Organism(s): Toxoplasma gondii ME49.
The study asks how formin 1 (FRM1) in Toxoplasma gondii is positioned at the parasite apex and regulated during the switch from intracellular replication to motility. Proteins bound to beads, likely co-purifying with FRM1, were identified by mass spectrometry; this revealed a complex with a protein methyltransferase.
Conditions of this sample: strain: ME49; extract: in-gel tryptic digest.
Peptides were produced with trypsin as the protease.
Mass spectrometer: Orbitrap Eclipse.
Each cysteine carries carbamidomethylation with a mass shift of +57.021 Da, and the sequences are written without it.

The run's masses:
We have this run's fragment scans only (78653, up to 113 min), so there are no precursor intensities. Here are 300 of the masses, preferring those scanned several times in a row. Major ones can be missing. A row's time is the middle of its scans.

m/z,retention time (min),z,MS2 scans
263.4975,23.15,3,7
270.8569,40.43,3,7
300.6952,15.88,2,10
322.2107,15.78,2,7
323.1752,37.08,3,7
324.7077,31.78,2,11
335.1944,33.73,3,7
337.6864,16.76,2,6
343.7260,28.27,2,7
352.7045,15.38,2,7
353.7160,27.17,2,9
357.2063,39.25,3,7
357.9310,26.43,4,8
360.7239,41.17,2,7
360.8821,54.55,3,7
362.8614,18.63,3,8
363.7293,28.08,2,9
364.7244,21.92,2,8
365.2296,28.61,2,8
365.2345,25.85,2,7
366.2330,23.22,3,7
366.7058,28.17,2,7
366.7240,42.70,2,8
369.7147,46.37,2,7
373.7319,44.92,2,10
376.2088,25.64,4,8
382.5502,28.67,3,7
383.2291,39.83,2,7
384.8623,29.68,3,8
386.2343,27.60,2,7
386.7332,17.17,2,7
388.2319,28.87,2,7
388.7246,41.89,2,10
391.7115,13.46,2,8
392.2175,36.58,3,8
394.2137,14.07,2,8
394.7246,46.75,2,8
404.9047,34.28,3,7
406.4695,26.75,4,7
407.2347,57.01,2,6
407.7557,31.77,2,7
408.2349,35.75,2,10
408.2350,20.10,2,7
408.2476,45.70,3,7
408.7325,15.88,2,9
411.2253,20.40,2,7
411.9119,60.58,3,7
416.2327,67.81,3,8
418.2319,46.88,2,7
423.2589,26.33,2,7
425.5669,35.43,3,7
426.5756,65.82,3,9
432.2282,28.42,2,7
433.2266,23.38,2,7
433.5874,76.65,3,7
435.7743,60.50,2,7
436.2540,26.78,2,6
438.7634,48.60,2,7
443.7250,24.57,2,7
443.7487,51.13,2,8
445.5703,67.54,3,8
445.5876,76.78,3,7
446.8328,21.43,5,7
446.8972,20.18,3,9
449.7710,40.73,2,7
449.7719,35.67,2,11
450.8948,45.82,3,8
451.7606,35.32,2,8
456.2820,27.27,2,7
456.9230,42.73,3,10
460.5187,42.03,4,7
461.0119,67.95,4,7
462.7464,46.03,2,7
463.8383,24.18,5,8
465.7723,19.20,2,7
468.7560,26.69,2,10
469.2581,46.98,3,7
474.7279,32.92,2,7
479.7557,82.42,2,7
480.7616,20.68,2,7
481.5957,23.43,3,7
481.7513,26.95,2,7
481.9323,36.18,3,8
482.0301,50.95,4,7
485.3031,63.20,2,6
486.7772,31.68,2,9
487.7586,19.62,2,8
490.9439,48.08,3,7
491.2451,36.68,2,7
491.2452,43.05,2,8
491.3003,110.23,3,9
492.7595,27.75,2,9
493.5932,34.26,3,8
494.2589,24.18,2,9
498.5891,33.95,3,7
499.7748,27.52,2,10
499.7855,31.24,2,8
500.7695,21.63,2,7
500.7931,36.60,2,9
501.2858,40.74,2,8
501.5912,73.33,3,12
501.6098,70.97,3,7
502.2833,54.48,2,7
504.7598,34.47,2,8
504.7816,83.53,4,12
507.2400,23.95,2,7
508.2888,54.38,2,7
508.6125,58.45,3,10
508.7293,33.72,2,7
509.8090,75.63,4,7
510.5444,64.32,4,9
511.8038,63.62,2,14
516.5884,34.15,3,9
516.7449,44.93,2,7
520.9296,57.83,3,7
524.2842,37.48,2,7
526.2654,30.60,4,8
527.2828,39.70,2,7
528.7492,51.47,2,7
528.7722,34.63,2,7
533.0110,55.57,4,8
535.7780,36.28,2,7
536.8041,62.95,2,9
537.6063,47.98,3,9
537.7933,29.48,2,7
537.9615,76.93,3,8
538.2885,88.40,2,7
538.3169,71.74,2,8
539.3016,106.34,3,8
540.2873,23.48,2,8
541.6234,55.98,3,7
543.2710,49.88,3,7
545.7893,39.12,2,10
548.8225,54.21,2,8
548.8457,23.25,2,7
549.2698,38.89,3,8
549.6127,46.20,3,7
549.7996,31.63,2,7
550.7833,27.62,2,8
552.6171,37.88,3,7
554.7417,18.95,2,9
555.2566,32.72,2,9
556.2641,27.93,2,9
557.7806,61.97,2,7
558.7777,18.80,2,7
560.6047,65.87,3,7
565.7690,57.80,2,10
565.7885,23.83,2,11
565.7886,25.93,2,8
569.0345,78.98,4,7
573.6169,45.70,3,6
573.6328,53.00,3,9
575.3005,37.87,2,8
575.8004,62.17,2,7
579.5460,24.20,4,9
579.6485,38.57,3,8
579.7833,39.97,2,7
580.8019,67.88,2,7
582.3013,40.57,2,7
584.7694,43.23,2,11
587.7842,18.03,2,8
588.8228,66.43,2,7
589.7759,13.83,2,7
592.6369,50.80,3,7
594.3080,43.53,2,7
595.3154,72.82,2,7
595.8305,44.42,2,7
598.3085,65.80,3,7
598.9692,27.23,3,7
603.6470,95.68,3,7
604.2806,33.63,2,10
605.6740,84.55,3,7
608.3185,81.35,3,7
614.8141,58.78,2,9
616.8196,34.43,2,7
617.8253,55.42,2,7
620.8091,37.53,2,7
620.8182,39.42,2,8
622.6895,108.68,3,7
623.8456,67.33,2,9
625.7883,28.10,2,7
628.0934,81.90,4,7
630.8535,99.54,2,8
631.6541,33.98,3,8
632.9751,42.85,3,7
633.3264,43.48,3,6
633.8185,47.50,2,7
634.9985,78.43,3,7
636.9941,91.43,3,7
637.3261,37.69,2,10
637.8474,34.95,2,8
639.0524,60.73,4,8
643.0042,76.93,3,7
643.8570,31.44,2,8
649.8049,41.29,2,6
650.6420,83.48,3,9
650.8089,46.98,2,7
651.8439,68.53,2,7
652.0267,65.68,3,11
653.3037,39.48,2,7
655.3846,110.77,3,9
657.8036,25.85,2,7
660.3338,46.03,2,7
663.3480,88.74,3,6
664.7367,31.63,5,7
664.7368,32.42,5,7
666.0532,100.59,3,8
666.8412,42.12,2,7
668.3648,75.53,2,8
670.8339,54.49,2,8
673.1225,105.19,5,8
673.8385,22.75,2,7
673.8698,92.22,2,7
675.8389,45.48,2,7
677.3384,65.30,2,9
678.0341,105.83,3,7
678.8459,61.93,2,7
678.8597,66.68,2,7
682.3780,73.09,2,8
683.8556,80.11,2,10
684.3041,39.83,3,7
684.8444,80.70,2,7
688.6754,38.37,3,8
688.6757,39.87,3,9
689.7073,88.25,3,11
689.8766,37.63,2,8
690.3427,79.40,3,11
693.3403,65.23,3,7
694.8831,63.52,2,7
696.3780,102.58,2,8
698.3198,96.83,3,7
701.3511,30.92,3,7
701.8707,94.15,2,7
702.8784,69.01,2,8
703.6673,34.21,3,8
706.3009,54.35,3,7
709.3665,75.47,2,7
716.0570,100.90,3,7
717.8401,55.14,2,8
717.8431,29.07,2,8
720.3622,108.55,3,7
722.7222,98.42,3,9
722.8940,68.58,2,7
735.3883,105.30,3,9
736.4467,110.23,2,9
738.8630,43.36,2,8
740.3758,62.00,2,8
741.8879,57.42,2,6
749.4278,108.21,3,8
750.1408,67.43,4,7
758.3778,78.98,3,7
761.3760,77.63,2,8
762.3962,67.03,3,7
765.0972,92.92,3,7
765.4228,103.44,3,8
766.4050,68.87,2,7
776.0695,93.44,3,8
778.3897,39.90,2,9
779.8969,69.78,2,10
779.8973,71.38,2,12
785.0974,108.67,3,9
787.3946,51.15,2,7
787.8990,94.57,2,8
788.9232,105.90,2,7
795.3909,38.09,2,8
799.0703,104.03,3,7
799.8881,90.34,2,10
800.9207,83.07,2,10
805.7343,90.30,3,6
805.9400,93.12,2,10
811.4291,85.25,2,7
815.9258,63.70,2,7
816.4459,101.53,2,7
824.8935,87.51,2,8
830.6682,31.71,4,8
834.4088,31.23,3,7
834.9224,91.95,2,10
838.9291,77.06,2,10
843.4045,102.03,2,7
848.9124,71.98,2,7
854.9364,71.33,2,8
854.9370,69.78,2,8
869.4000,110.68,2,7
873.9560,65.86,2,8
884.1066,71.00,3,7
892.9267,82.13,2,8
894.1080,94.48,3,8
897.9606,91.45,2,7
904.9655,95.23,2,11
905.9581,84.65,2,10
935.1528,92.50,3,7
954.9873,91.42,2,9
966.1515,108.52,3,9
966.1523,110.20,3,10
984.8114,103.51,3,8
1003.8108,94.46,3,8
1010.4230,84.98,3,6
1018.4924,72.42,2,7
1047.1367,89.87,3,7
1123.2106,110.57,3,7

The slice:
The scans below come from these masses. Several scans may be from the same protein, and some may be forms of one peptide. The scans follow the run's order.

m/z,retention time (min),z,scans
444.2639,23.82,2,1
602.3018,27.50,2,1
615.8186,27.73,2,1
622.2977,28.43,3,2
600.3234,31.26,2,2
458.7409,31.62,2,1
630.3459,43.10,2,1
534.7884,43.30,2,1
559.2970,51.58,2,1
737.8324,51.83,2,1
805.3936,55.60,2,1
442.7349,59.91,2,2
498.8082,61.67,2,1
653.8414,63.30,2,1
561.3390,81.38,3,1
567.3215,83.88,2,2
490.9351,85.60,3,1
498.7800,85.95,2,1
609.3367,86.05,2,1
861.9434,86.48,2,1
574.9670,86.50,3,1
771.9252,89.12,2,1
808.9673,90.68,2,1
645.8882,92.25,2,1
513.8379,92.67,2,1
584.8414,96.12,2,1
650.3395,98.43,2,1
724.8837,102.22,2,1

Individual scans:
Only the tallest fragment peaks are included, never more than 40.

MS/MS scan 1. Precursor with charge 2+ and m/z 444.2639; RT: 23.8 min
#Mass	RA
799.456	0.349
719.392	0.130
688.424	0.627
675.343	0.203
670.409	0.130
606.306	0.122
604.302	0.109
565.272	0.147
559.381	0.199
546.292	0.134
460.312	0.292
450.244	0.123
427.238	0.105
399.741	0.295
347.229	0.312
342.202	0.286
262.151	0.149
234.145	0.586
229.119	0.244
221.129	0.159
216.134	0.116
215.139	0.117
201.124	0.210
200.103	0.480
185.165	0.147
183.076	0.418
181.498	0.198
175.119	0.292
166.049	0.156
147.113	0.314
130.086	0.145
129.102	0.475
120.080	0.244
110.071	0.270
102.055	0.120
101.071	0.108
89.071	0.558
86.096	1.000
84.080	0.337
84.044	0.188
Identified fragments: 147.113 y1 +K, 234.145 y2 +S, 347.229 y3 +L, 460.312 y4 +L, 559.381 y5 +V, 688.424 y6 +E, 200.103 b2 +AQ, 129.102 y1-H2O, 130.086 y1-NH3, 216.134 y2-H2O, 670.409 y6-H2O, 799.456 y7-NH3, 399.741 y7-H2O 2+, 183.076 b2-NH3, 201.124 int LS, 229.119 int EV, 342.202 int EVL, 84.044 imm. E-H2O, 84.080 imm. K-NH3, 86.096 imm. L/I, 101.071 imm. Q, 102.055 imm. E
Suggested sequence: AQEVLLSK
Chance of being right: 0.99
Source protein: Myosin head (Motor domain) domain-containing protein (TGME49_291020, S8F3J9)

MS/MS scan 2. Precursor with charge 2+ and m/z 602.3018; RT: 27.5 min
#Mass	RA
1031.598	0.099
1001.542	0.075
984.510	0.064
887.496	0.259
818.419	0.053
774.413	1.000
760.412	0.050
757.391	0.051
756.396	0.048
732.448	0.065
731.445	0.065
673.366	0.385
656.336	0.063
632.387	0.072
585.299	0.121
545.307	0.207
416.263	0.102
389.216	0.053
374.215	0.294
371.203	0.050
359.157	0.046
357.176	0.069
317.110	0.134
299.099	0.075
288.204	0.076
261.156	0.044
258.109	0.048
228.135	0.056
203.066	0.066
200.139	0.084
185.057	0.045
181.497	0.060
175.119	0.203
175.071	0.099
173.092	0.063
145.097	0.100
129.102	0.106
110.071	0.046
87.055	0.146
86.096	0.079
Identified fragments: 175.119 y1 +R, 288.204 y2 +I, 416.263 y3 +Q, 545.307 y4 +E, 673.366 y5 +Q, 774.413 y6 +T, 887.496 y7 +L, 1001.542 y8 +N, 203.066 b2 +DS, 317.110 b3 +N, 656.336 y5-NH3, 756.396 y6-H2O, 757.391 y6-NH3, 984.510 y8-NH3, 185.057 b2-H2O, 299.099 b3-H2O, 175.071 a2, 200.139 int NL-CO, 228.135 int NL, 258.109 int QE, 359.157 int TQE, 86.096 imm. L/I, 87.055 imm. N
Suggested sequence: DSNLTQEQIR
Chance of being right: 0.99
Source protein: Myosin head (Motor domain) domain-containing protein (TGME49_291020, S8F3J9)

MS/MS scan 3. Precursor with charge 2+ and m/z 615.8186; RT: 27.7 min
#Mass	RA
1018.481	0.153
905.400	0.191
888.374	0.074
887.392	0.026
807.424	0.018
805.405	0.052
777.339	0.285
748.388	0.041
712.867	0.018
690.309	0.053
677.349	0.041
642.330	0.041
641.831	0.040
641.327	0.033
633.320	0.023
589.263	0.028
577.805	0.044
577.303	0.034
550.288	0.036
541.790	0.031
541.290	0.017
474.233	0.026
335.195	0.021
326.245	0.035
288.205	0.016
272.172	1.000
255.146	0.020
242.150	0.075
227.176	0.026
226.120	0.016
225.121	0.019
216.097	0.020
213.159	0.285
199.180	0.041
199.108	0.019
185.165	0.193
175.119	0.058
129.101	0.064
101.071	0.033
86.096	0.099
Identified fragments: 175.119 y1 +R, 272.172 y2 +P, 474.233 y4 +SD, 589.263 y5 +D, 690.309 y6 +T, 777.339 y7 +S, 905.400 y8 +Q, 1018.481 y9 +I, 213.159 b2 +VL, 326.245 b3 +I, 255.146 y2-NH3, 887.392 y8-H2O, 888.374 y8-NH3, 185.165 a2, 199.180 int LI-CO, 216.097 int QS, 227.176 int LI, 242.150 int IQ, 86.096 imm. L/I, 101.071 imm. Q
Suggested sequence: VLIQSTDSDPR
Chance of being right: 0.99
Source protein: Myosin head (Motor domain) domain-containing protein (TGME49_291020, S8F3J9)
Likely also present: KIERPEQEAAEAATQGPTSQTSK (4+, m/z 615.06): 335.195 y3, 550.288 y5, 748.388 y7, 805.405 y8

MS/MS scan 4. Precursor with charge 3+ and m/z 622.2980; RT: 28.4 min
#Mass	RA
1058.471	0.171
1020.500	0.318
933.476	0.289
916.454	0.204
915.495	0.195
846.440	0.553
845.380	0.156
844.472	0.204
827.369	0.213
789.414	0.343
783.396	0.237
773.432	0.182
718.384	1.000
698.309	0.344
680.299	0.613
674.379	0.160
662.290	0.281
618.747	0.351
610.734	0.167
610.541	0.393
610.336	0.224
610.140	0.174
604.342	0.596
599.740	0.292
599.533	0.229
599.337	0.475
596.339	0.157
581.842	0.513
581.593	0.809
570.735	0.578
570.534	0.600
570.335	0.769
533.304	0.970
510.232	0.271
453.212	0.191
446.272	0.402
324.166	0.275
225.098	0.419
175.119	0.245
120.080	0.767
Identified fragments: 175.119 y1 +R, 446.272 y4 +GTL, 533.304 y5 +S, 604.342 y6 +A, 718.384 y7 +N, 789.414 y8 +A, 846.440 y9 +G, 933.476 y10 +S, 1020.500 y11 +S, 225.098 b2 +SH, 324.166 b3 +V, 453.212 b4 +E, 510.232 b5 +G, 698.309 b7 +ST, 845.380 b8 +F, 916.454 y10-NH3, 680.299 b7-H2O, 827.369 b8-H2O, 120.080 imm. F
Suggested sequence: SHVEGSTFSSGANASGTLR
Chance of being right: 0.99
Source protein: Myosin head (Motor domain) domain-containing protein (TGME49_291020, S8F3J9)

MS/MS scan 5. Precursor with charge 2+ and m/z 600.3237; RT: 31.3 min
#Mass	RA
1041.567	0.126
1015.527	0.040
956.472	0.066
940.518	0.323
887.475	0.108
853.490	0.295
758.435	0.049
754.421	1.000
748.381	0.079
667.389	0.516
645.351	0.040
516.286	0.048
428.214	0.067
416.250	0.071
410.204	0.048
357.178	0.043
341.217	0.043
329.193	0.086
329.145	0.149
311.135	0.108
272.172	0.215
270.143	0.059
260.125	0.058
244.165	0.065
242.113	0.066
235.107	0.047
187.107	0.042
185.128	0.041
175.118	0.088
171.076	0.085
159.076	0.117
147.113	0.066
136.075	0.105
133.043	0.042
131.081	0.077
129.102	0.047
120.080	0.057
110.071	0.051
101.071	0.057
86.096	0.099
Identified fragments: 175.118 y1 +R, 272.172 y2 +P, 329.193 y3 +G, 667.389 y6 +PLQ, 754.421 y7 +S, 853.490 y8 +V, 940.518 y9 +S, 1041.567 y10 +T, 159.076 b2 +SA, 260.125 b3 +T, 242.113 b3-H2O, 329.145 b4-H2O, 428.214 b5-H2O, 131.081 a2, 187.107 int SV, 86.096 imm. L/I, 101.071 imm. Q
Suggested sequence: SATSVSPLQGPR
Chance of being right: 0.99
Source protein: Myosin head (Motor domain) domain-containing protein (TGME49_291020, S8F3J9)

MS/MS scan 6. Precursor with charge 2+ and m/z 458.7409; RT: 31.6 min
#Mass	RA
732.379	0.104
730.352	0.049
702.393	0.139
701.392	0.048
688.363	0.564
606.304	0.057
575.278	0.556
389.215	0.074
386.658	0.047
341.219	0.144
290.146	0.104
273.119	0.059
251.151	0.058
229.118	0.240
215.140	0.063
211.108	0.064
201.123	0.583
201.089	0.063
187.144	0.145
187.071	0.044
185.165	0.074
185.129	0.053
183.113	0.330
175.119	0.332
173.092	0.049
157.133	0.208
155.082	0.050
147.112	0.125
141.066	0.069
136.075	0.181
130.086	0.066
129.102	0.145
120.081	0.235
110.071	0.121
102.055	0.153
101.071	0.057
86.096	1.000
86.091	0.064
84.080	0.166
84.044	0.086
Identified fragments: 175.119 y1 +R, 290.146 y2 +D, 389.215 y3 +V, 575.278 y5 +DA, 688.363 y6 +L, 229.118 b2 +EV, 273.119 y2-NH3, 211.108 b2-H2O, 102.055 a1, 201.123 a2, 187.071 int DA, 84.044 imm. E-H2O, 86.096 imm. L/I
Suggested sequence: EVLDAVDR
Chance of being right: 0.99
Source protein: Myosin head (Motor domain) domain-containing protein (TGME49_291020, S8F3J9)

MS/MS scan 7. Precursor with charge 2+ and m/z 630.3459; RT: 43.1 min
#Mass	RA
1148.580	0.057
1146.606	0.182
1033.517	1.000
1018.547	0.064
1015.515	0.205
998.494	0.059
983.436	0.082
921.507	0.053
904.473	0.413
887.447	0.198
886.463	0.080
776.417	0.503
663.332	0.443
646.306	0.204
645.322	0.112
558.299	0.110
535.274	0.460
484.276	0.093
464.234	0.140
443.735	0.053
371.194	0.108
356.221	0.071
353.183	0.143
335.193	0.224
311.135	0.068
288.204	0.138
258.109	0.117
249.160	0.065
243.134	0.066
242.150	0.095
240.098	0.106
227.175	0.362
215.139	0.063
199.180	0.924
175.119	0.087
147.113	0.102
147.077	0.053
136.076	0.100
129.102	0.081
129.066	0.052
Identified fragments: 147.113 y1 +K, 335.193 y3 +ST, 464.234 y4 +E, 535.274 y5 +A, 663.332 y6 +Q, 776.417 y7 +I, 904.473 y8 +Q, 1033.517 y9 +E, 1146.606 y10 +L, 227.175 b2 +LL, 356.221 b3 +E, 484.276 b4 +Q, 129.102 y1-H2O, 645.322 y6-H2O, 646.306 y6-NH3, 886.463 y8-H2O, 887.447 y8-NH3, 443.735 y8-H2O 2+, 1015.515 y9-H2O, 199.180 a2, 215.139 int LE-CO, 240.098 int EQ-H2O, 242.150 int QI, 243.134 int LE, 258.109 int EQ, 353.183 int LEQ-H2O, 371.194 int LEQ
Suggested sequence: LLEQIQAESTK
Chance of being right: 0.99
Source protein: Myosin head (Motor domain) domain-containing protein (TGME49_291020, S8F3J9)

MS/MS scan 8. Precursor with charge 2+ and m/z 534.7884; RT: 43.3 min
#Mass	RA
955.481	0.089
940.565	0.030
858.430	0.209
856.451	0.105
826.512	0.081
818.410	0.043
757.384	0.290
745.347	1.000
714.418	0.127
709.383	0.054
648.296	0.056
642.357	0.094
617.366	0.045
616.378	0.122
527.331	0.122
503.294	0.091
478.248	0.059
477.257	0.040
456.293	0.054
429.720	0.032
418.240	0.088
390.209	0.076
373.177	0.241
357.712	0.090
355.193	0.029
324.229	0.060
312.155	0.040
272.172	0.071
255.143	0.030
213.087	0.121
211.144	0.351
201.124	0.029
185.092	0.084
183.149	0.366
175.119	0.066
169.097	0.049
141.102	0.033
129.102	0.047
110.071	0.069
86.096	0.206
Identified fragments: 175.119 y1 +R, 418.240 y4 +ATA, 648.296 y6 +DD, 745.347 y7 +P, 373.177 y7 2+, 858.430 y8 +L, 429.720 y8 2+, 955.481 y9 +P, 478.248 y9 2+, 211.144 b2 +LP, 324.229 b3 +L, 183.149 a2, 86.096 imm. L/I
Suggested sequence: LPLPDDATAR
Chance of being right: 0.99
Source protein: Myosin head (Motor domain) domain-containing protein (TGME49_291020, S8F3J9)
Likely also present: DPVDDAAIPR (2+, m/z 534.77): 213.087 b2, 272.172 y2, 312.155 b3, 456.293 y4, 527.331 y5, 642.357 y6, 757.384 y7, 856.451 y8

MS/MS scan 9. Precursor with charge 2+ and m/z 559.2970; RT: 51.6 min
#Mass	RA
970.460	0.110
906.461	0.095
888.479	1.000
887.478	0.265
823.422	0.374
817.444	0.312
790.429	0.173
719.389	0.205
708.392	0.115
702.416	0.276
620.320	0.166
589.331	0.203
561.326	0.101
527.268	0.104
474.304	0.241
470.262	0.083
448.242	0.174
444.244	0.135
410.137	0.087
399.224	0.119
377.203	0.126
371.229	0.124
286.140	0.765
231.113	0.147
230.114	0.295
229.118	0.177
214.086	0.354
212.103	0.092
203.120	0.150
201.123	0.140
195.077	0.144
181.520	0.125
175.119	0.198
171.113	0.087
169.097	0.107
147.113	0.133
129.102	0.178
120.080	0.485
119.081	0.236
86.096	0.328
Identified fragments: 175.119 y1 +R, 448.242 y3 +LC, 620.320 y5 +AT, 719.389 y6 +V, 790.429 y7 +A, 887.478 y8 +P, 444.244 y8 2+, 231.113 b2 +VM, 203.120 a2, 86.096 imm. L/I
Suggested sequence: VMPAVATLCR
Chance of being right: 0.99
Source protein: Myosin head (Motor domain) domain-containing protein (TGME49_291020, S8F3J9)
Likely also present: FM[Oxidation]DFIATEK (2+, m/z 559.26): 147.113 y1, 377.203 y3, 410.137 b3, 561.326 y5, 708.392 y6, 823.422 y7, 970.460 y8

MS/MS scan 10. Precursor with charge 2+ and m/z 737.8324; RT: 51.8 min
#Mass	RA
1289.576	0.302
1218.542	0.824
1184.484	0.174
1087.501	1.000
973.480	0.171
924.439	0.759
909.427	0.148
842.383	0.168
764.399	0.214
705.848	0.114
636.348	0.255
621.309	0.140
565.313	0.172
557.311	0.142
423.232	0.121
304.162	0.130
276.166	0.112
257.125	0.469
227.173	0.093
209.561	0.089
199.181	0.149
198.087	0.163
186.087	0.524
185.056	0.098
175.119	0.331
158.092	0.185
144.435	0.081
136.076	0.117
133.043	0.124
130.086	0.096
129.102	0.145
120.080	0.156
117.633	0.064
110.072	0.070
Identified fragments: 175.119 y1 +R, 276.166 y2 +T, 423.232 y3 +F, 565.313 y5 +AA, 636.348 y6 +A, 764.399 y7 +Q, 924.439 y8 +C, 1087.501 y9 +Y, 1218.542 y10 +M, 1289.576 y11 +A, 186.087 b2 +NA, 257.125 b3 +A, 158.092 a2, 120.080 imm. F, 133.043 imm. C(cam), 136.076 imm. Y
Suggested sequence: NAAMYCQAAAFTR
Chance of being right: 0.99
Source protein: Myosin head (Motor domain) domain-containing protein (TGME49_291020, S8F3J9)

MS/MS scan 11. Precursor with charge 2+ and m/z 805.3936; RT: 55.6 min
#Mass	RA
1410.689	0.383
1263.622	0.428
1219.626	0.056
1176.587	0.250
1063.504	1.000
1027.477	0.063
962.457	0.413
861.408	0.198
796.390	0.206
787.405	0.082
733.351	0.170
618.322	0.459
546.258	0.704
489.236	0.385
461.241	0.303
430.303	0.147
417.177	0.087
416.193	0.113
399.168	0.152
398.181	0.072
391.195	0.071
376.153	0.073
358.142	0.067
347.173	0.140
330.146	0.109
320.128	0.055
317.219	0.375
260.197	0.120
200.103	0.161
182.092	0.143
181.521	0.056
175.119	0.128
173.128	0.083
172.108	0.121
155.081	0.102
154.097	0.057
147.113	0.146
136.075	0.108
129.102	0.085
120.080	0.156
Identified fragments: 175.119 y1 +R, 391.195 y3 +SE, 618.322 y6 +GGI, 733.351 y7 +D, 861.408 y8 +Q, 962.457 y9 +T, 1063.504 y10 +T, 1176.587 y11 +I, 1263.622 y12 +S, 1410.689 y13 +F, 200.103 b2 +QA, 347.173 b3 +F, 182.092 b2-H2O, 330.146 b3-NH3, 416.193 b4-H2O, 417.177 b4-NH3, 172.108 a2, 796.390 prec-H2O 2+, 120.080 imm. F
Suggested sequence: QAFSITTQDGGISER
Chance of being right: 0.99
Source protein: Myosin head (Motor domain) domain-containing protein (TGME49_291020, S8F3J9)

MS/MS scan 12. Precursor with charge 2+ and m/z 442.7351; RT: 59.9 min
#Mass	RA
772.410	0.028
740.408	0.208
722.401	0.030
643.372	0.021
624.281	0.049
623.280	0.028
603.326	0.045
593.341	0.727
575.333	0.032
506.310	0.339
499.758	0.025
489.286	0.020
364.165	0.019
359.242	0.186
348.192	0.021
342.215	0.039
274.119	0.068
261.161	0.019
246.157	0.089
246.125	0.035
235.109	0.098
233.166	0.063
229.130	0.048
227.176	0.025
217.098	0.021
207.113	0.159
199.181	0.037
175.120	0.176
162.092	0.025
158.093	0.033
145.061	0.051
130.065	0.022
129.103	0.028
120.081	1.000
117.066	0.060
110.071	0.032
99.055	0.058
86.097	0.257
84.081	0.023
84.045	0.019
Identified fragments: 175.120 y1 +R, 246.157 y2 +A, 359.242 y3 +L, 506.310 y4 +F, 593.341 y5 +S, 740.408 y6 +F, 145.061 b2 +GS, 158.093 y1-NH3, 229.130 y2-NH3, 342.215 y3-NH3, 489.286 y4-NH3, 575.333 y5-H2O, 722.401 y6-H2O, 274.119 b3-H2O, 117.066 a2, 207.113 int SF-CO, 217.098 int SF-H2O, 233.166 int FL-CO, 235.109 int SF, 261.161 int FL, 348.192 int SFL, 86.097 imm. L/I, 120.081 imm. F
Suggested sequence: GSFSFLAR
Chance of being right: 0.99
Source protein: Myosin head (Motor domain) domain-containing protein (TGME49_291020, S8F3J9)

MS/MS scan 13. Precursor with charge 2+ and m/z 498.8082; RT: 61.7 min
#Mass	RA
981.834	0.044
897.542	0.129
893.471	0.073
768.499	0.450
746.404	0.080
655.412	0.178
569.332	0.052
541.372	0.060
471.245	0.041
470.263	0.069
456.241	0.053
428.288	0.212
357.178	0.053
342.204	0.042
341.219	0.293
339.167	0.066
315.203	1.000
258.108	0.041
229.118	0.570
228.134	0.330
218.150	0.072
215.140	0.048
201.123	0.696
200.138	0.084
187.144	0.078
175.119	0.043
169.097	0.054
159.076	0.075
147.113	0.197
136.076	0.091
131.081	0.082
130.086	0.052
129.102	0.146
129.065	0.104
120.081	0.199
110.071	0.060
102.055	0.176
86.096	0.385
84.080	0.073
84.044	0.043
Identified fragments: 147.113 y1 +K, 218.150 y2 +A, 315.203 y3 +P, 428.288 y4 +I, 541.372 y5 +I, 655.412 y6 +N, 768.499 y7 +L, 897.542 y8 +E, 229.118 b2 +VE, 342.204 b3 +L, 456.241 b4 +N, 569.332 b5 +I, 129.102 y1-H2O, 130.086 y1-NH3, 200.138 y2-H2O, 201.123 a2, 169.097 int PA, 228.134 int LN, 339.167 int ELN-H2O, 341.219 int LNI, 357.178 int ELN, 470.263 int ELNI, 84.044 imm. E-H2O, 84.080 imm. K-NH3, 86.096 imm. L/I, 102.055 imm. E
Suggested sequence: VELNIIPAK
Chance of being right: 0.99
Source protein: Myosin head (Motor domain) domain-containing protein (TGME49_291020, S8F3J9)

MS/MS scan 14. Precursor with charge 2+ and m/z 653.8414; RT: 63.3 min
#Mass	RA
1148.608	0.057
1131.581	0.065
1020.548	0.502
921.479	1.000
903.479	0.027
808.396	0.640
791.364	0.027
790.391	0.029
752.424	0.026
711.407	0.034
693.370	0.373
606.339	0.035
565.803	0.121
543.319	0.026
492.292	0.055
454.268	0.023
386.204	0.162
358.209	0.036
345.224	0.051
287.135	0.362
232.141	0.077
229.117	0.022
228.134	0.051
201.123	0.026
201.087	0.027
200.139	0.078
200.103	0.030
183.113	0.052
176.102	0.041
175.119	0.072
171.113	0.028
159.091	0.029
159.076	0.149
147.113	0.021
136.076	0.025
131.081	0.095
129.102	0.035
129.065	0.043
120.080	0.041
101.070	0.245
Identified fragments: 175.119 y1 +R, 232.141 y2 +G, 345.224 y3 +L, 492.292 y4 +F, 606.339 y5 +N, 693.370 y6 +S, 808.396 y7 +D, 921.479 y8 +I, 1020.548 y9 +V, 1148.608 y10 +Q, 159.076 b2 +SA, 287.135 b3 +Q, 386.204 b4 +V, 790.391 y7-H2O, 791.364 y7-NH3, 1131.581 y10-NH3, 565.803 y10-H2O 2+, 131.081 a2, 358.209 a4, 171.113 int LG, 200.103 int AQ, 200.139 int QV-CO, 201.123 int ID-CO, 228.134 int QV, 229.117 int ID, 101.070 imm. Q, 120.080 imm. F
Suggested sequence: SAQVIDSNFLGR
Chance of being right: 0.99
Source protein: Myosin head (Motor domain) domain-containing protein (TGME49_291020, S8F3J9)

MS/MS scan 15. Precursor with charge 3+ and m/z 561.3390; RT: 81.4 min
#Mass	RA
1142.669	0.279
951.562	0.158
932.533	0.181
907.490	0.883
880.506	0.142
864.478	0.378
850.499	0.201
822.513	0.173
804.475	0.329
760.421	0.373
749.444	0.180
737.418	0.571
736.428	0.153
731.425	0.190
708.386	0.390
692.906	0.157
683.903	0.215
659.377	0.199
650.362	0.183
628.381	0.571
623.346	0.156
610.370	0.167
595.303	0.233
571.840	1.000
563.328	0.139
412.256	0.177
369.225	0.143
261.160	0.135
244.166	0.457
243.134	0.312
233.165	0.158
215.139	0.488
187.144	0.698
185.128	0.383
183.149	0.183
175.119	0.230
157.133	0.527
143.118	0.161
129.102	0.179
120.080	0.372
Identified fragments: 244.166 y2 +PK, 412.256 y4 +PA, 804.475 y8, 932.533 y9 +Q, 1142.669 y11 +PI, 571.840 y11 2+, 628.381 y12 2+ +L, 692.906 y13 2+ +E, 749.444 y14 2+ +L, 185.128 b2 +AL, 129.102 y1-H2O, 563.328 y11-NH3 2+, 683.903 y13-H2O 2+, 157.133 a2
Suggested sequence: ALLELPIQHALAPAPK
Chance of being right: 0.99
Source protein: Myosin head (Motor domain) domain-containing protein (TGME49_291020, S8F3J9)

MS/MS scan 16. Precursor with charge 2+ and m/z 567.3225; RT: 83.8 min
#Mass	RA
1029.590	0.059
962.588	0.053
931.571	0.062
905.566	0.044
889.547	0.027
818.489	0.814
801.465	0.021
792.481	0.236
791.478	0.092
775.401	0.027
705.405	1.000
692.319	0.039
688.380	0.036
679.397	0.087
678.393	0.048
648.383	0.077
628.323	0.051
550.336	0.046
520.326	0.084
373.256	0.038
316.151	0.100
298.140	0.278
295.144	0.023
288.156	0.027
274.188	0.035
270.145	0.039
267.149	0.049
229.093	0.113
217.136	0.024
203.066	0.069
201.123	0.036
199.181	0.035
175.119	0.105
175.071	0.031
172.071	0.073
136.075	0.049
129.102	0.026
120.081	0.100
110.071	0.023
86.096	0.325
Identified fragments: 175.119 y1 +R, 274.188 y2 +V, 373.256 y3 +V, 520.326 y4 +F, 648.383 y5 +Q, 705.405 y6 +G, 818.489 y7 +L, 931.571 y8 +I, 203.066 b2 +DS, 316.151 b3 +I, 688.380 y6-NH3, 801.465 y7-NH3, 298.140 b3-H2O, 175.071 a2, 288.156 a3, 201.123 int SI, 86.096 imm. L/I, 120.081 imm. F
Suggested sequence: DSILGQFVVR
Chance of being right: 0.99
Source protein: Myosin head (Motor domain) domain-containing protein (TGME49_291020, S8F3J9)

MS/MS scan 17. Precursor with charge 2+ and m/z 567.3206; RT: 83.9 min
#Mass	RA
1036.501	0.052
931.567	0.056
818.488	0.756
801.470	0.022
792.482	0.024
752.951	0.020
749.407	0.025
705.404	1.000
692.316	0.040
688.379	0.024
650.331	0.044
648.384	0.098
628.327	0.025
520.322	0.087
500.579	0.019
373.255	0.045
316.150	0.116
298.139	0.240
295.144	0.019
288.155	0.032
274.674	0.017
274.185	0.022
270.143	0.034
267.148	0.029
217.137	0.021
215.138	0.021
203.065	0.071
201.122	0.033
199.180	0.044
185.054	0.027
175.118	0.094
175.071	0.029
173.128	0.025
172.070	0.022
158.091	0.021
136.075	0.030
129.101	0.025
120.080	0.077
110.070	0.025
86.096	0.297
Same precursor as scan 16 and at about the same time. The peaks in common include scan 16's y1, y2, y3, y4, y5, y6, y7 and y8.
Identified fragments: 175.118 y1 +R, 274.185 y2 +V, 373.255 y3 +V, 520.322 y4 +F, 648.384 y5 +Q, 705.404 y6 +G, 818.488 y7 +L, 931.567 y8 +I, 203.065 b2 +DS, 316.150 b3 +I, 158.091 y1-NH3, 688.379 y6-NH3, 801.470 y7-NH3, 185.054 b2-H2O, 298.139 b3-H2O, 175.071 a2, 288.155 a3, 173.128 int SI-CO, 201.122 int SI, 86.096 imm. L/I, 120.080 imm. F
Suggested sequence: DSILGQFVVR
Chance of being right: 0.99
Source protein: Myosin head (Motor domain) domain-containing protein (TGME49_291020, S8F3J9)

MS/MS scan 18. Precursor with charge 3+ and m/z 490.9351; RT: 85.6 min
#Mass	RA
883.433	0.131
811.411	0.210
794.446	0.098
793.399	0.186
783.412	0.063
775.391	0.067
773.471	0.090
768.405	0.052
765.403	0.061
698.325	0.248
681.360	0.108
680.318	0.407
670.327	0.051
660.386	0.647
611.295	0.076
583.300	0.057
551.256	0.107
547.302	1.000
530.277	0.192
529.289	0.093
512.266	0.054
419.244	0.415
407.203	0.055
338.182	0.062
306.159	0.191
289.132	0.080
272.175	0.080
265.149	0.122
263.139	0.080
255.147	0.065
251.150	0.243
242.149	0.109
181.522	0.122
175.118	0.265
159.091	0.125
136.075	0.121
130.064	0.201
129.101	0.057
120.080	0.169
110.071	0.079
Identified fragments: 175.118 y1 +R, 306.159 y2 +M, 419.244 y3 +L, 547.302 y4 +Q, 660.386 y5 +L, 773.471 y6 +L, 251.150 b2 +LH, 338.182 b3 +S, 611.295 b5 +SW, 698.325 b6 +S, 811.411 b7 +L, 289.132 y2-NH3, 529.289 y4-H2O, 530.277 y4-NH3, 407.203 b4-H2O, 680.318 b6-H2O, 793.399 b7-H2O, 583.300 a5, 670.327 a6, 783.412 a7, 242.149 int LQ, 110.071 imm. H, 159.091 imm. W
Suggested sequence: LHSSWSLLQLMR
Chance of being right: 0.99
Source protein: Myosin head (Motor domain) domain-containing protein (TGME49_291020, S8F3J9)

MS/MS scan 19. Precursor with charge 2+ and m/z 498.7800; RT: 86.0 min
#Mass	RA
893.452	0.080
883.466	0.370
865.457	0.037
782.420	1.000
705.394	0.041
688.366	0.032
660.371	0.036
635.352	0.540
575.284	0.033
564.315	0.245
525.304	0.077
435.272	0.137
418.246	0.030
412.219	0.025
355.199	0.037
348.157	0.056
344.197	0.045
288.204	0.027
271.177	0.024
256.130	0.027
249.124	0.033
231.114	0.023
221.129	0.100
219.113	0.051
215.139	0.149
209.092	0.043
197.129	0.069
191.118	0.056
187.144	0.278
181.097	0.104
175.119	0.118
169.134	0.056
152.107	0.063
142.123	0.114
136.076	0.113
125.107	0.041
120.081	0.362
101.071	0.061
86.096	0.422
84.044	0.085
Identified fragments: 175.119 y1 +R, 288.204 y2 +L, 435.272 y3 +F, 564.315 y4 +E, 635.352 y5 +A, 782.420 y6 +F, 883.466 y7 +T, 215.139 b2 +LT, 271.177 y2-NH3, 418.246 y3-NH3, 865.457 y7-H2O, 197.129 b2-H2O, 344.197 b3-H2O, 187.144 a2, 191.118 int FA-CO, 219.113 int FA, 221.129 int TF-CO, 231.114 int TF-H2O, 249.124 int TF, 348.157 int FAE, 84.044 imm. E-H2O, 86.096 imm. L/I, 120.081 imm. F
Suggested sequence: LTFAEFLR
Chance of being right: 0.99
Source protein: Myosin head (Motor domain) domain-containing protein (TGME49_291020, S8F3J9)

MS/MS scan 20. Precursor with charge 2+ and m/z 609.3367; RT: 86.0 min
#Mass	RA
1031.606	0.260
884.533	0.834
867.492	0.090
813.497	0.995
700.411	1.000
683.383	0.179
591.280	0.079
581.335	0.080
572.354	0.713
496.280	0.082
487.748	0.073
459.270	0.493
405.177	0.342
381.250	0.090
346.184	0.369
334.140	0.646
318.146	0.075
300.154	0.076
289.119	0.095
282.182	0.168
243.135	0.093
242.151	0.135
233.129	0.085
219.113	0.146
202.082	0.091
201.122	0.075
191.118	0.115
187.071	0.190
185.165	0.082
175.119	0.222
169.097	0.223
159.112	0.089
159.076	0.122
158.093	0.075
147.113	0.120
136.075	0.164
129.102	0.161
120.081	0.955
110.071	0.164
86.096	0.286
Identified fragments: 175.119 y1 +R, 346.184 y3 +GN, 459.270 y4 +L, 572.354 y5 +I, 700.411 y6 +Q, 813.497 y7 +L, 884.533 y8 +A, 1031.606 y9 +F, 187.071 b2 +DA, 334.140 b3 +F, 405.177 b4 +A, 158.093 y1-NH3, 683.383 y6-NH3, 159.076 a2, 191.118 int AF-CO, 219.113 int AF, 242.151 int LQ, 86.096 imm. L/I, 120.081 imm. F
Suggested sequence: DAFALQILGNR
Chance of being right: 0.99
Source protein: Myosin head (Motor domain) domain-containing protein (TGME49_291020, S8F3J9)

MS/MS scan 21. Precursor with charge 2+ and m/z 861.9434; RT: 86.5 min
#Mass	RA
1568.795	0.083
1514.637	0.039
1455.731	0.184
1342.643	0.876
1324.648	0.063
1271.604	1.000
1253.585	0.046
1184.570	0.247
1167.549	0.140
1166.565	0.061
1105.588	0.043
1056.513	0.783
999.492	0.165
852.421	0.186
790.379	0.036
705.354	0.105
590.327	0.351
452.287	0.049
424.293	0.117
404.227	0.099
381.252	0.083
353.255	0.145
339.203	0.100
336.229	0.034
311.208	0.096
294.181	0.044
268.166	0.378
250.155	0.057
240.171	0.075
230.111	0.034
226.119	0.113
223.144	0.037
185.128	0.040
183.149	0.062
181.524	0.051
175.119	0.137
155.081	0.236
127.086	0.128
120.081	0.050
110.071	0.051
Identified fragments: 175.119 y1 +R, 404.227 y3 +TQ, 590.327 y5 +SV, 705.354 y6 +D, 852.421 y7 +F, 999.492 y8 +F, 1056.513 y9 +G, 1184.570 y10 +Q, 1271.604 y11 +S, 1342.643 y12 +A, 1455.731 y13 +L, 1568.795 y14 +L, 155.081 b2 +GP, 268.166 b3 +L, 381.252 b4 +L, 452.287 b5 +A, 1166.565 y10-H2O, 1167.549 y10-NH3, 1253.585 y11-H2O, 250.155 b3-H2O, 127.086 a2, 240.171 a3, 353.255 a4, 424.293 a5, 185.128 int LA, 120.081 imm. F
Suggested sequence: GPLLASQGFFDSVTQR
Chance of being right: 0.99
Source protein: Myosin head (Motor domain) domain-containing protein (TGME49_291020, S8F3J9)

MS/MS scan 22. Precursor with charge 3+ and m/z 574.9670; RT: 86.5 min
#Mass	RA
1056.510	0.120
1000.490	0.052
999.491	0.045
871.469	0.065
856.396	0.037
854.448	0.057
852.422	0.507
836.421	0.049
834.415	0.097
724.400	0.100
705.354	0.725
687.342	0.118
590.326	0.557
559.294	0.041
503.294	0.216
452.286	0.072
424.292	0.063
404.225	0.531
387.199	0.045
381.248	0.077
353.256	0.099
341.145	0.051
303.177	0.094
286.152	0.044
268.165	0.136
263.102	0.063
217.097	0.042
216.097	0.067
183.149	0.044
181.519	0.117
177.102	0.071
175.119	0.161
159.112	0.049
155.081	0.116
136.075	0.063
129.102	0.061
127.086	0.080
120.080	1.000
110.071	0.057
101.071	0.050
The same neutral mass as scan 21, in a different charge state and at about the same time. Shared peaks include scan 21's b5, y1, y3, y5, y6, y7, y8 and y9.
Identified fragments: 175.119 y1 +R, 303.177 y2 +Q, 404.225 y3 +T, 503.294 y4 +V, 590.326 y5 +S, 705.354 y6 +D, 852.422 y7 +F, 999.491 y8 +F, 1056.510 y9 +G, 155.081 b2 +GP, 268.165 b3 +L, 381.248 b4 +L, 452.286 b5 +A, 724.400 b8 +SQG, 871.469 b9 +F, 286.152 y2-NH3, 387.199 y3-NH3, 687.342 y6-H2O, 834.415 y7-H2O, 854.448 b9-NH3, 127.086 a2, 353.256 a4, 424.292 a5, 216.097 int SQ, 263.102 int FD, 101.071 imm. Q, 120.080 imm. F, 1000.490 y8 M+1
Suggested sequence: GPLLASQGFFDSVTQR
Chance of being right: 0.99
Source protein: Myosin head (Motor domain) domain-containing protein (TGME49_291020, S8F3J9)

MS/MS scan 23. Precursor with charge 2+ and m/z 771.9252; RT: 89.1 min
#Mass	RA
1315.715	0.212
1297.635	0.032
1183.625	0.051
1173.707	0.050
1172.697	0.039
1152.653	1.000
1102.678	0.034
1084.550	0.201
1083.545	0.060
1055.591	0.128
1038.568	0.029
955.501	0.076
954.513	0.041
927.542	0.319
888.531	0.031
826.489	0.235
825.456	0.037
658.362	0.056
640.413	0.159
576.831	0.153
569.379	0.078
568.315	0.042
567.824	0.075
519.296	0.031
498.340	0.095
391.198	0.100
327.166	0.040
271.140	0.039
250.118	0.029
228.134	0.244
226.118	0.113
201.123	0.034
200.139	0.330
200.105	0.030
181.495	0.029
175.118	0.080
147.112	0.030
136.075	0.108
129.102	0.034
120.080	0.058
Identified fragments: 175.118 y1 +R, 498.340 y4 +PLL, 569.379 y5 +A, 640.413 y6 +A, 826.489 y7 +W, 927.542 y8 +T, 1055.591 y9 +Q, 1152.653 y10 +P, 576.831 y10 2+, 1315.715 y11 +Y, 658.362 y11 2+, 228.134 b2 +NI, 391.198 b3 +Y, 1038.568 y9-NH3, 519.296 y9-H2O 2+, 567.824 y10-H2O 2+, 568.315 y10-NH3 2+, 200.139 a2, 226.118 int PQ, 327.166 int PQT, 136.075 imm. Y
Suggested sequence: NIYPQTWAAPLLR
Chance of being right: 0.99
Source protein: Myosin head (Motor domain) domain-containing protein (TGME49_291020, S8F3J9)

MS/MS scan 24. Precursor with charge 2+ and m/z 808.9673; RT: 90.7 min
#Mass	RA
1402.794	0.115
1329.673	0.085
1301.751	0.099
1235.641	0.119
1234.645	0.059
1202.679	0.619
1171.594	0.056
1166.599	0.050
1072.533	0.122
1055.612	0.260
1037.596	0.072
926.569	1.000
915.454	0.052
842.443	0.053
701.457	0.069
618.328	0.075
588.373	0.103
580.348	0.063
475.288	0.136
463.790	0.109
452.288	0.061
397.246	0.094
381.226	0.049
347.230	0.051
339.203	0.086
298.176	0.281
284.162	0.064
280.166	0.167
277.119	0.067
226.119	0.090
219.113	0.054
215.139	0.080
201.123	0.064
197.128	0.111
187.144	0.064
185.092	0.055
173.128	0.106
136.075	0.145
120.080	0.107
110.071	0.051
Identified fragments: 347.230 y3 +SLK, 475.288 y4 +Q, 588.373 y5 +I, 701.457 y6 +L, 926.569 y8 +PQ, 463.790 y8 2+, 1055.612 y9 +E, 1202.679 y10 +F, 1301.751 y11 +V, 1402.794 y12 +T, 215.139 b2 +IT, 1037.596 y9-H2O, 197.128 b2-H2O, 298.176 b3-H2O, 397.246 b4-H2O, 187.144 a2, 173.128 int TV-CO, 201.123 int TV, 226.119 int PQ, 277.119 int FE, 339.203 int PQL, 452.288 int PQLI, 580.348 int PQLIQ, 120.080 imm. F
Suggested sequence: ITTVFEPQLIQSLK
Chance of being right: 0.99
Source protein: Myosin head (Motor domain) domain-containing protein (TGME49_291020, S8F3J9)

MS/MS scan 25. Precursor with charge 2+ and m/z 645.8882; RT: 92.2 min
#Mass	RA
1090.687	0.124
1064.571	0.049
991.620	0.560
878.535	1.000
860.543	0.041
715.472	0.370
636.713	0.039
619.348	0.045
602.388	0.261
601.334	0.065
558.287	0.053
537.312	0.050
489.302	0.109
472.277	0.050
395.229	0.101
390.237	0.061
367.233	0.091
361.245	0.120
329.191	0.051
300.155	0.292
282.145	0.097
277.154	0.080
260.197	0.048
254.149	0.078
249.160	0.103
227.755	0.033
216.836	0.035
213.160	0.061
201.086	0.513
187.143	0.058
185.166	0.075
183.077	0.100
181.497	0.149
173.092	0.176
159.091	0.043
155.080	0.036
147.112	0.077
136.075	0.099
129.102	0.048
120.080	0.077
Identified fragments: 147.112 y1 +K, 260.197 y2 +I, 361.245 y3 +T, 489.302 y4 +Q, 602.388 y5 +L, 715.472 y6 +L, 878.535 y7 +Y, 991.620 y8 +I, 1090.687 y9 +V, 201.086 b2 +EA, 300.155 b3 +V, 129.102 y1-H2O, 472.277 y4-NH3, 183.077 b2-H2O, 282.145 b3-H2O, 395.229 b4-H2O, 558.287 b5-H2O, 173.092 a2, 185.166 int VI-CO, 213.160 int VI, 249.160 int IY-CO, 277.154 int IY, 390.237 int IYL, 136.075 imm. Y
Suggested sequence: EAVIYLLQTIK
Chance of being right: 0.99
Source protein: Myosin head (Motor domain) domain-containing protein (TGME49_291020, S8F3J9)

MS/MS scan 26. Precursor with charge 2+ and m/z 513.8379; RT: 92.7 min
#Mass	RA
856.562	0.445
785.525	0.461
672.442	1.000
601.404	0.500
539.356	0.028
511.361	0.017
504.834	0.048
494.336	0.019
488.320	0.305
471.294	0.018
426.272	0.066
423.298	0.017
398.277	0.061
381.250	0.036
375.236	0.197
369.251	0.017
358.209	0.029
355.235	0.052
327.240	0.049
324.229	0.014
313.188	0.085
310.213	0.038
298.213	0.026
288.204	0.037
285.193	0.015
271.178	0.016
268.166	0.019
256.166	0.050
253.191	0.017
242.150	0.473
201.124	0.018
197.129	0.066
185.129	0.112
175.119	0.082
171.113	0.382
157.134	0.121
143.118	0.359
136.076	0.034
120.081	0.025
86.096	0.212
Identified fragments: 175.119 y1 +R, 288.204 y2 +I, 375.236 y3 +S, 488.320 y4 +L, 601.404 y5 +L, 672.442 y6 +A, 785.525 y7 +L, 856.562 y8 +A, 171.113 b2 +GL, 242.150 b3 +A, 355.235 b4 +L, 426.272 b5 +A, 539.356 b6 +L, 271.178 y2-NH3, 358.209 y3-NH3, 471.294 y4-NH3, 143.118 a2, 327.240 a4, 398.277 a5, 511.361 a6, 504.834 prec-H2O 2+, 157.134 int LA-CO, 185.129 int LA, 201.124 int LS, 256.166 int ALA, 298.213 int LAL, 369.251 int LALA, 86.096 imm. L/I
Suggested sequence: GLALALLSIR
Chance of being right: 0.99
Source protein: Myosin head (Motor domain) domain-containing protein (TGME49_291020, S8F3J9)

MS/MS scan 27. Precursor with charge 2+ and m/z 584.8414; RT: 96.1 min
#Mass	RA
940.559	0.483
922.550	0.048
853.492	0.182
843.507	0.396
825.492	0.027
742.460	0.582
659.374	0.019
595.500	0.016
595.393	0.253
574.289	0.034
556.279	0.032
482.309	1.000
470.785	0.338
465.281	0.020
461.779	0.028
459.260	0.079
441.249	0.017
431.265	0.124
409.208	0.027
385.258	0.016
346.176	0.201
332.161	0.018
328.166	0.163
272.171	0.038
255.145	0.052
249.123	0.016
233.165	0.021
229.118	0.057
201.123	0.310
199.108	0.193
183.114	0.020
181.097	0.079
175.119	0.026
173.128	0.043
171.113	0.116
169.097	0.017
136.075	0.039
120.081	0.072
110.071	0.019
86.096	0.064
Identified fragments: 175.119 y1 +R, 272.171 y2 +P, 385.258 y3 +L, 482.309 y4 +P, 595.393 y5 +I, 742.460 y6 +F, 843.507 y7 +T, 940.559 y8 +P, 470.785 y8 2+, 229.118 b2 +DL, 574.289 b5 +PTF, 255.145 y2-NH3, 465.281 y4-NH3, 825.492 y7-H2O, 922.550 y8-H2O, 461.779 y8-H2O 2+, 409.208 b4-H2O, 556.279 b5-H2O, 201.123 a2, 171.113 int PT-CO, 181.097 int PT-H2O, 199.108 int PT, 249.123 int TF, 328.166 int PTF-H2O, 346.176 int PTF, 459.260 int LPTF, 86.096 imm. L/I, 120.081 imm. F
Suggested sequence: DLPTFIPLPR
Chance of being right: 0.99
Source protein: Myosin head (Motor domain) domain-containing protein (TGME49_291020, S8F3J9)

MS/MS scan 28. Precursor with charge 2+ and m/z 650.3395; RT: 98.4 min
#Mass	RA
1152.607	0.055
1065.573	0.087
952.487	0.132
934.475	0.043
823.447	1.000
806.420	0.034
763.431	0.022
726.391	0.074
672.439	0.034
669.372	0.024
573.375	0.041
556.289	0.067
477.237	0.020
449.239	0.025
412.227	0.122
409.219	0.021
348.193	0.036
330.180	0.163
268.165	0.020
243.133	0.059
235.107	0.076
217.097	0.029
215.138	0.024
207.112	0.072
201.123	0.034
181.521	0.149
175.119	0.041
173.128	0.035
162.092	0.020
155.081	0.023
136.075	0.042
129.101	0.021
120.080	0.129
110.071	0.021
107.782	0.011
Identified fragments: 175.119 y1 +R, 409.219 y3 +SF, 556.289 y4 +F, 669.372 y5 +L, 726.391 y6 +G, 823.447 y7 +P, 412.227 y7 2+, 952.487 y8 +E, 1065.573 y9 +L, 1152.607 y10 +S, 235.107 b2 +FS, 348.193 b3 +L, 477.237 b4 +E, 806.420 y7-NH3, 934.475 y8-H2O, 217.097 b2-H2O, 330.180 b3-H2O, 207.112 a2, 449.239 a4, 155.081 int PG, 173.128 int SL-CO, 201.123 int SL, 215.138 int LE-CO, 243.133 int LE, 268.165 int PGL, 120.080 imm. F
Suggested sequence: FSLEPGLFSFR
Chance of being right: 0.99
Source protein: Myosin head (Motor domain) domain-containing protein (TGME49_291020, S8F3J9)

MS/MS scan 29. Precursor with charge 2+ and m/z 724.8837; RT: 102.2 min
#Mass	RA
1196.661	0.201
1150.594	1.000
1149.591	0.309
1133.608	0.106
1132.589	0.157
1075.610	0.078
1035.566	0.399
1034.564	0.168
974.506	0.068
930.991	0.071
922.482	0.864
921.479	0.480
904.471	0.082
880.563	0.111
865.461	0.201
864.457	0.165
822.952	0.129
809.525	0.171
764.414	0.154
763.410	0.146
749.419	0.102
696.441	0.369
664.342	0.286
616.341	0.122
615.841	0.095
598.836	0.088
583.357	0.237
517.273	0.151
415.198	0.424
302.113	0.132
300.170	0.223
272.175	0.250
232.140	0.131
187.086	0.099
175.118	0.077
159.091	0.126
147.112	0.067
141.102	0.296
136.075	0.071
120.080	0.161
Identified fragments: 175.118 y1 +R, 232.140 y2 +G, 517.273 y5 +GVE, 664.342 y6 +F, 763.410 y7 +V, 864.457 y8 +T, 921.479 y9 +G, 1034.564 y10 +L, 1149.591 y11 +D, 300.170 b2 +LW, 415.198 b3 +D, 272.175 a2, 120.080 imm. F, 159.091 imm. W
Suggested sequence: LWDLGTVFGVEGR
Chance of being right: 0.99
Source protein: Myosin head (Motor domain) domain-containing protein (TGME49_291020, S8F3J9)

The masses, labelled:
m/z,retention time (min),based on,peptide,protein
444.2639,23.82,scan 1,AQEVLLSK,Myosin head (Motor domain) domain-containing protein (S8F3J9)
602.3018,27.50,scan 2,DSNLTQEQIR,Myosin head (Motor domain) domain-containing protein (S8F3J9)
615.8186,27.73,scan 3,VLIQSTDSDPR,Myosin head (Motor domain) domain-containing protein (S8F3J9)
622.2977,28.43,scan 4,SHVEGSTFSSGANASGTLR,Myosin head (Motor domain) domain-containing protein (S8F3J9)
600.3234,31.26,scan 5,SATSVSPLQGPR,Myosin head (Motor domain) domain-containing protein (S8F3J9)
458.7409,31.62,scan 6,EVLDAVDR,Myosin head (Motor domain) domain-containing protein (S8F3J9)
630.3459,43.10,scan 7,LLEQIQAESTK,Myosin head (Motor domain) domain-containing protein (S8F3J9)
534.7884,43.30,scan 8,LPLPDDATAR,Myosin head (Motor domain) domain-containing protein (S8F3J9)
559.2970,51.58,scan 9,VMPAVATLCR,Myosin head (Motor domain) domain-containing protein (S8F3J9)
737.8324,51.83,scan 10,NAAMYCQAAAFTR,Myosin head (Motor domain) domain-containing protein (S8F3J9)
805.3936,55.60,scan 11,QAFSITTQDGGISER,Myosin head (Motor domain) domain-containing protein (S8F3J9)
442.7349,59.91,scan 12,GSFSFLAR,Myosin head (Motor domain) domain-containing protein (S8F3J9)
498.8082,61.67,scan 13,VELNIIPAK,Myosin head (Motor domain) domain-containing protein (S8F3J9)
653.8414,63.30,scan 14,SAQVIDSNFLGR,Myosin head (Motor domain) domain-containing protein (S8F3J9)
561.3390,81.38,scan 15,ALLELPIQHALAPAPK,Myosin head (Motor domain) domain-containing protein (S8F3J9)
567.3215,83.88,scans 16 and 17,DSILGQFVVR,Myosin head (Motor domain) domain-containing protein (S8F3J9)
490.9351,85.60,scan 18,LHSSWSLLQLMR,Myosin head (Motor domain) domain-containing protein (S8F3J9)
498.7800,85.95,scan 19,LTFAEFLR,Myosin head (Motor domain) domain-containing protein (S8F3J9)
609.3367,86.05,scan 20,DAFALQILGNR,Myosin head (Motor domain) domain-containing protein (S8F3J9)
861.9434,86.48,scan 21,GPLLASQGFFDSVTQR,Myosin head (Motor domain) domain-containing protein (S8F3J9)
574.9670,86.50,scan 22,GPLLASQGFFDSVTQR,Myosin head (Motor domain) domain-containing protein (S8F3J9)
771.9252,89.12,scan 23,NIYPQTWAAPLLR,Myosin head (Motor domain) domain-containing protein (S8F3J9)
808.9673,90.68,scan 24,ITTVFEPQLIQSLK,Myosin head (Motor domain) domain-containing protein (S8F3J9)
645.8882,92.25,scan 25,EAVIYLLQTIK,Myosin head (Motor domain) domain-containing protein (S8F3J9)
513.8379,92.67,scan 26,GLALALLSIR,Myosin head (Motor domain) domain-containing protein (S8F3J9)
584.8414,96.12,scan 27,DLPTFIPLPR,Myosin head (Motor domain) domain-containing protein (S8F3J9)
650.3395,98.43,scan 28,FSLEPGLFSFR,Myosin head (Motor domain) domain-containing protein (S8F3J9)
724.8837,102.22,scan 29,LWDLGTVFGVEGR,Myosin head (Motor domain) domain-containing protein (S8F3J9)

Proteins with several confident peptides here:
- Scans 1, 2, 3, 4, 5, 6, 7, 8, 9, 10, 11, 12, 13, 14, 15, 16, 17, 18, 19, 20, 21, 22, 23, 24, 25, 26, 27, 28 and 29: 27 peptides of Myosin head (Motor domain) domain-containing protein (TGME49_291020, S8F3J9). These scans cover residues 365-383, 394-406, 431-453, 652-659, 662-676, 927-938, 1095-1104, 1237-1247, 1264-1275, 1411-1418, 1445-1455, 1489-1498, 1557-1566, 1626-1642, 1665-1674, 1732-1744, 1769-1784, 1788-1795, 1806-1821, 1840-1863, 2023-2036, 2087-2096, 2137-2146 and 2337-2347 of its 2484 residues.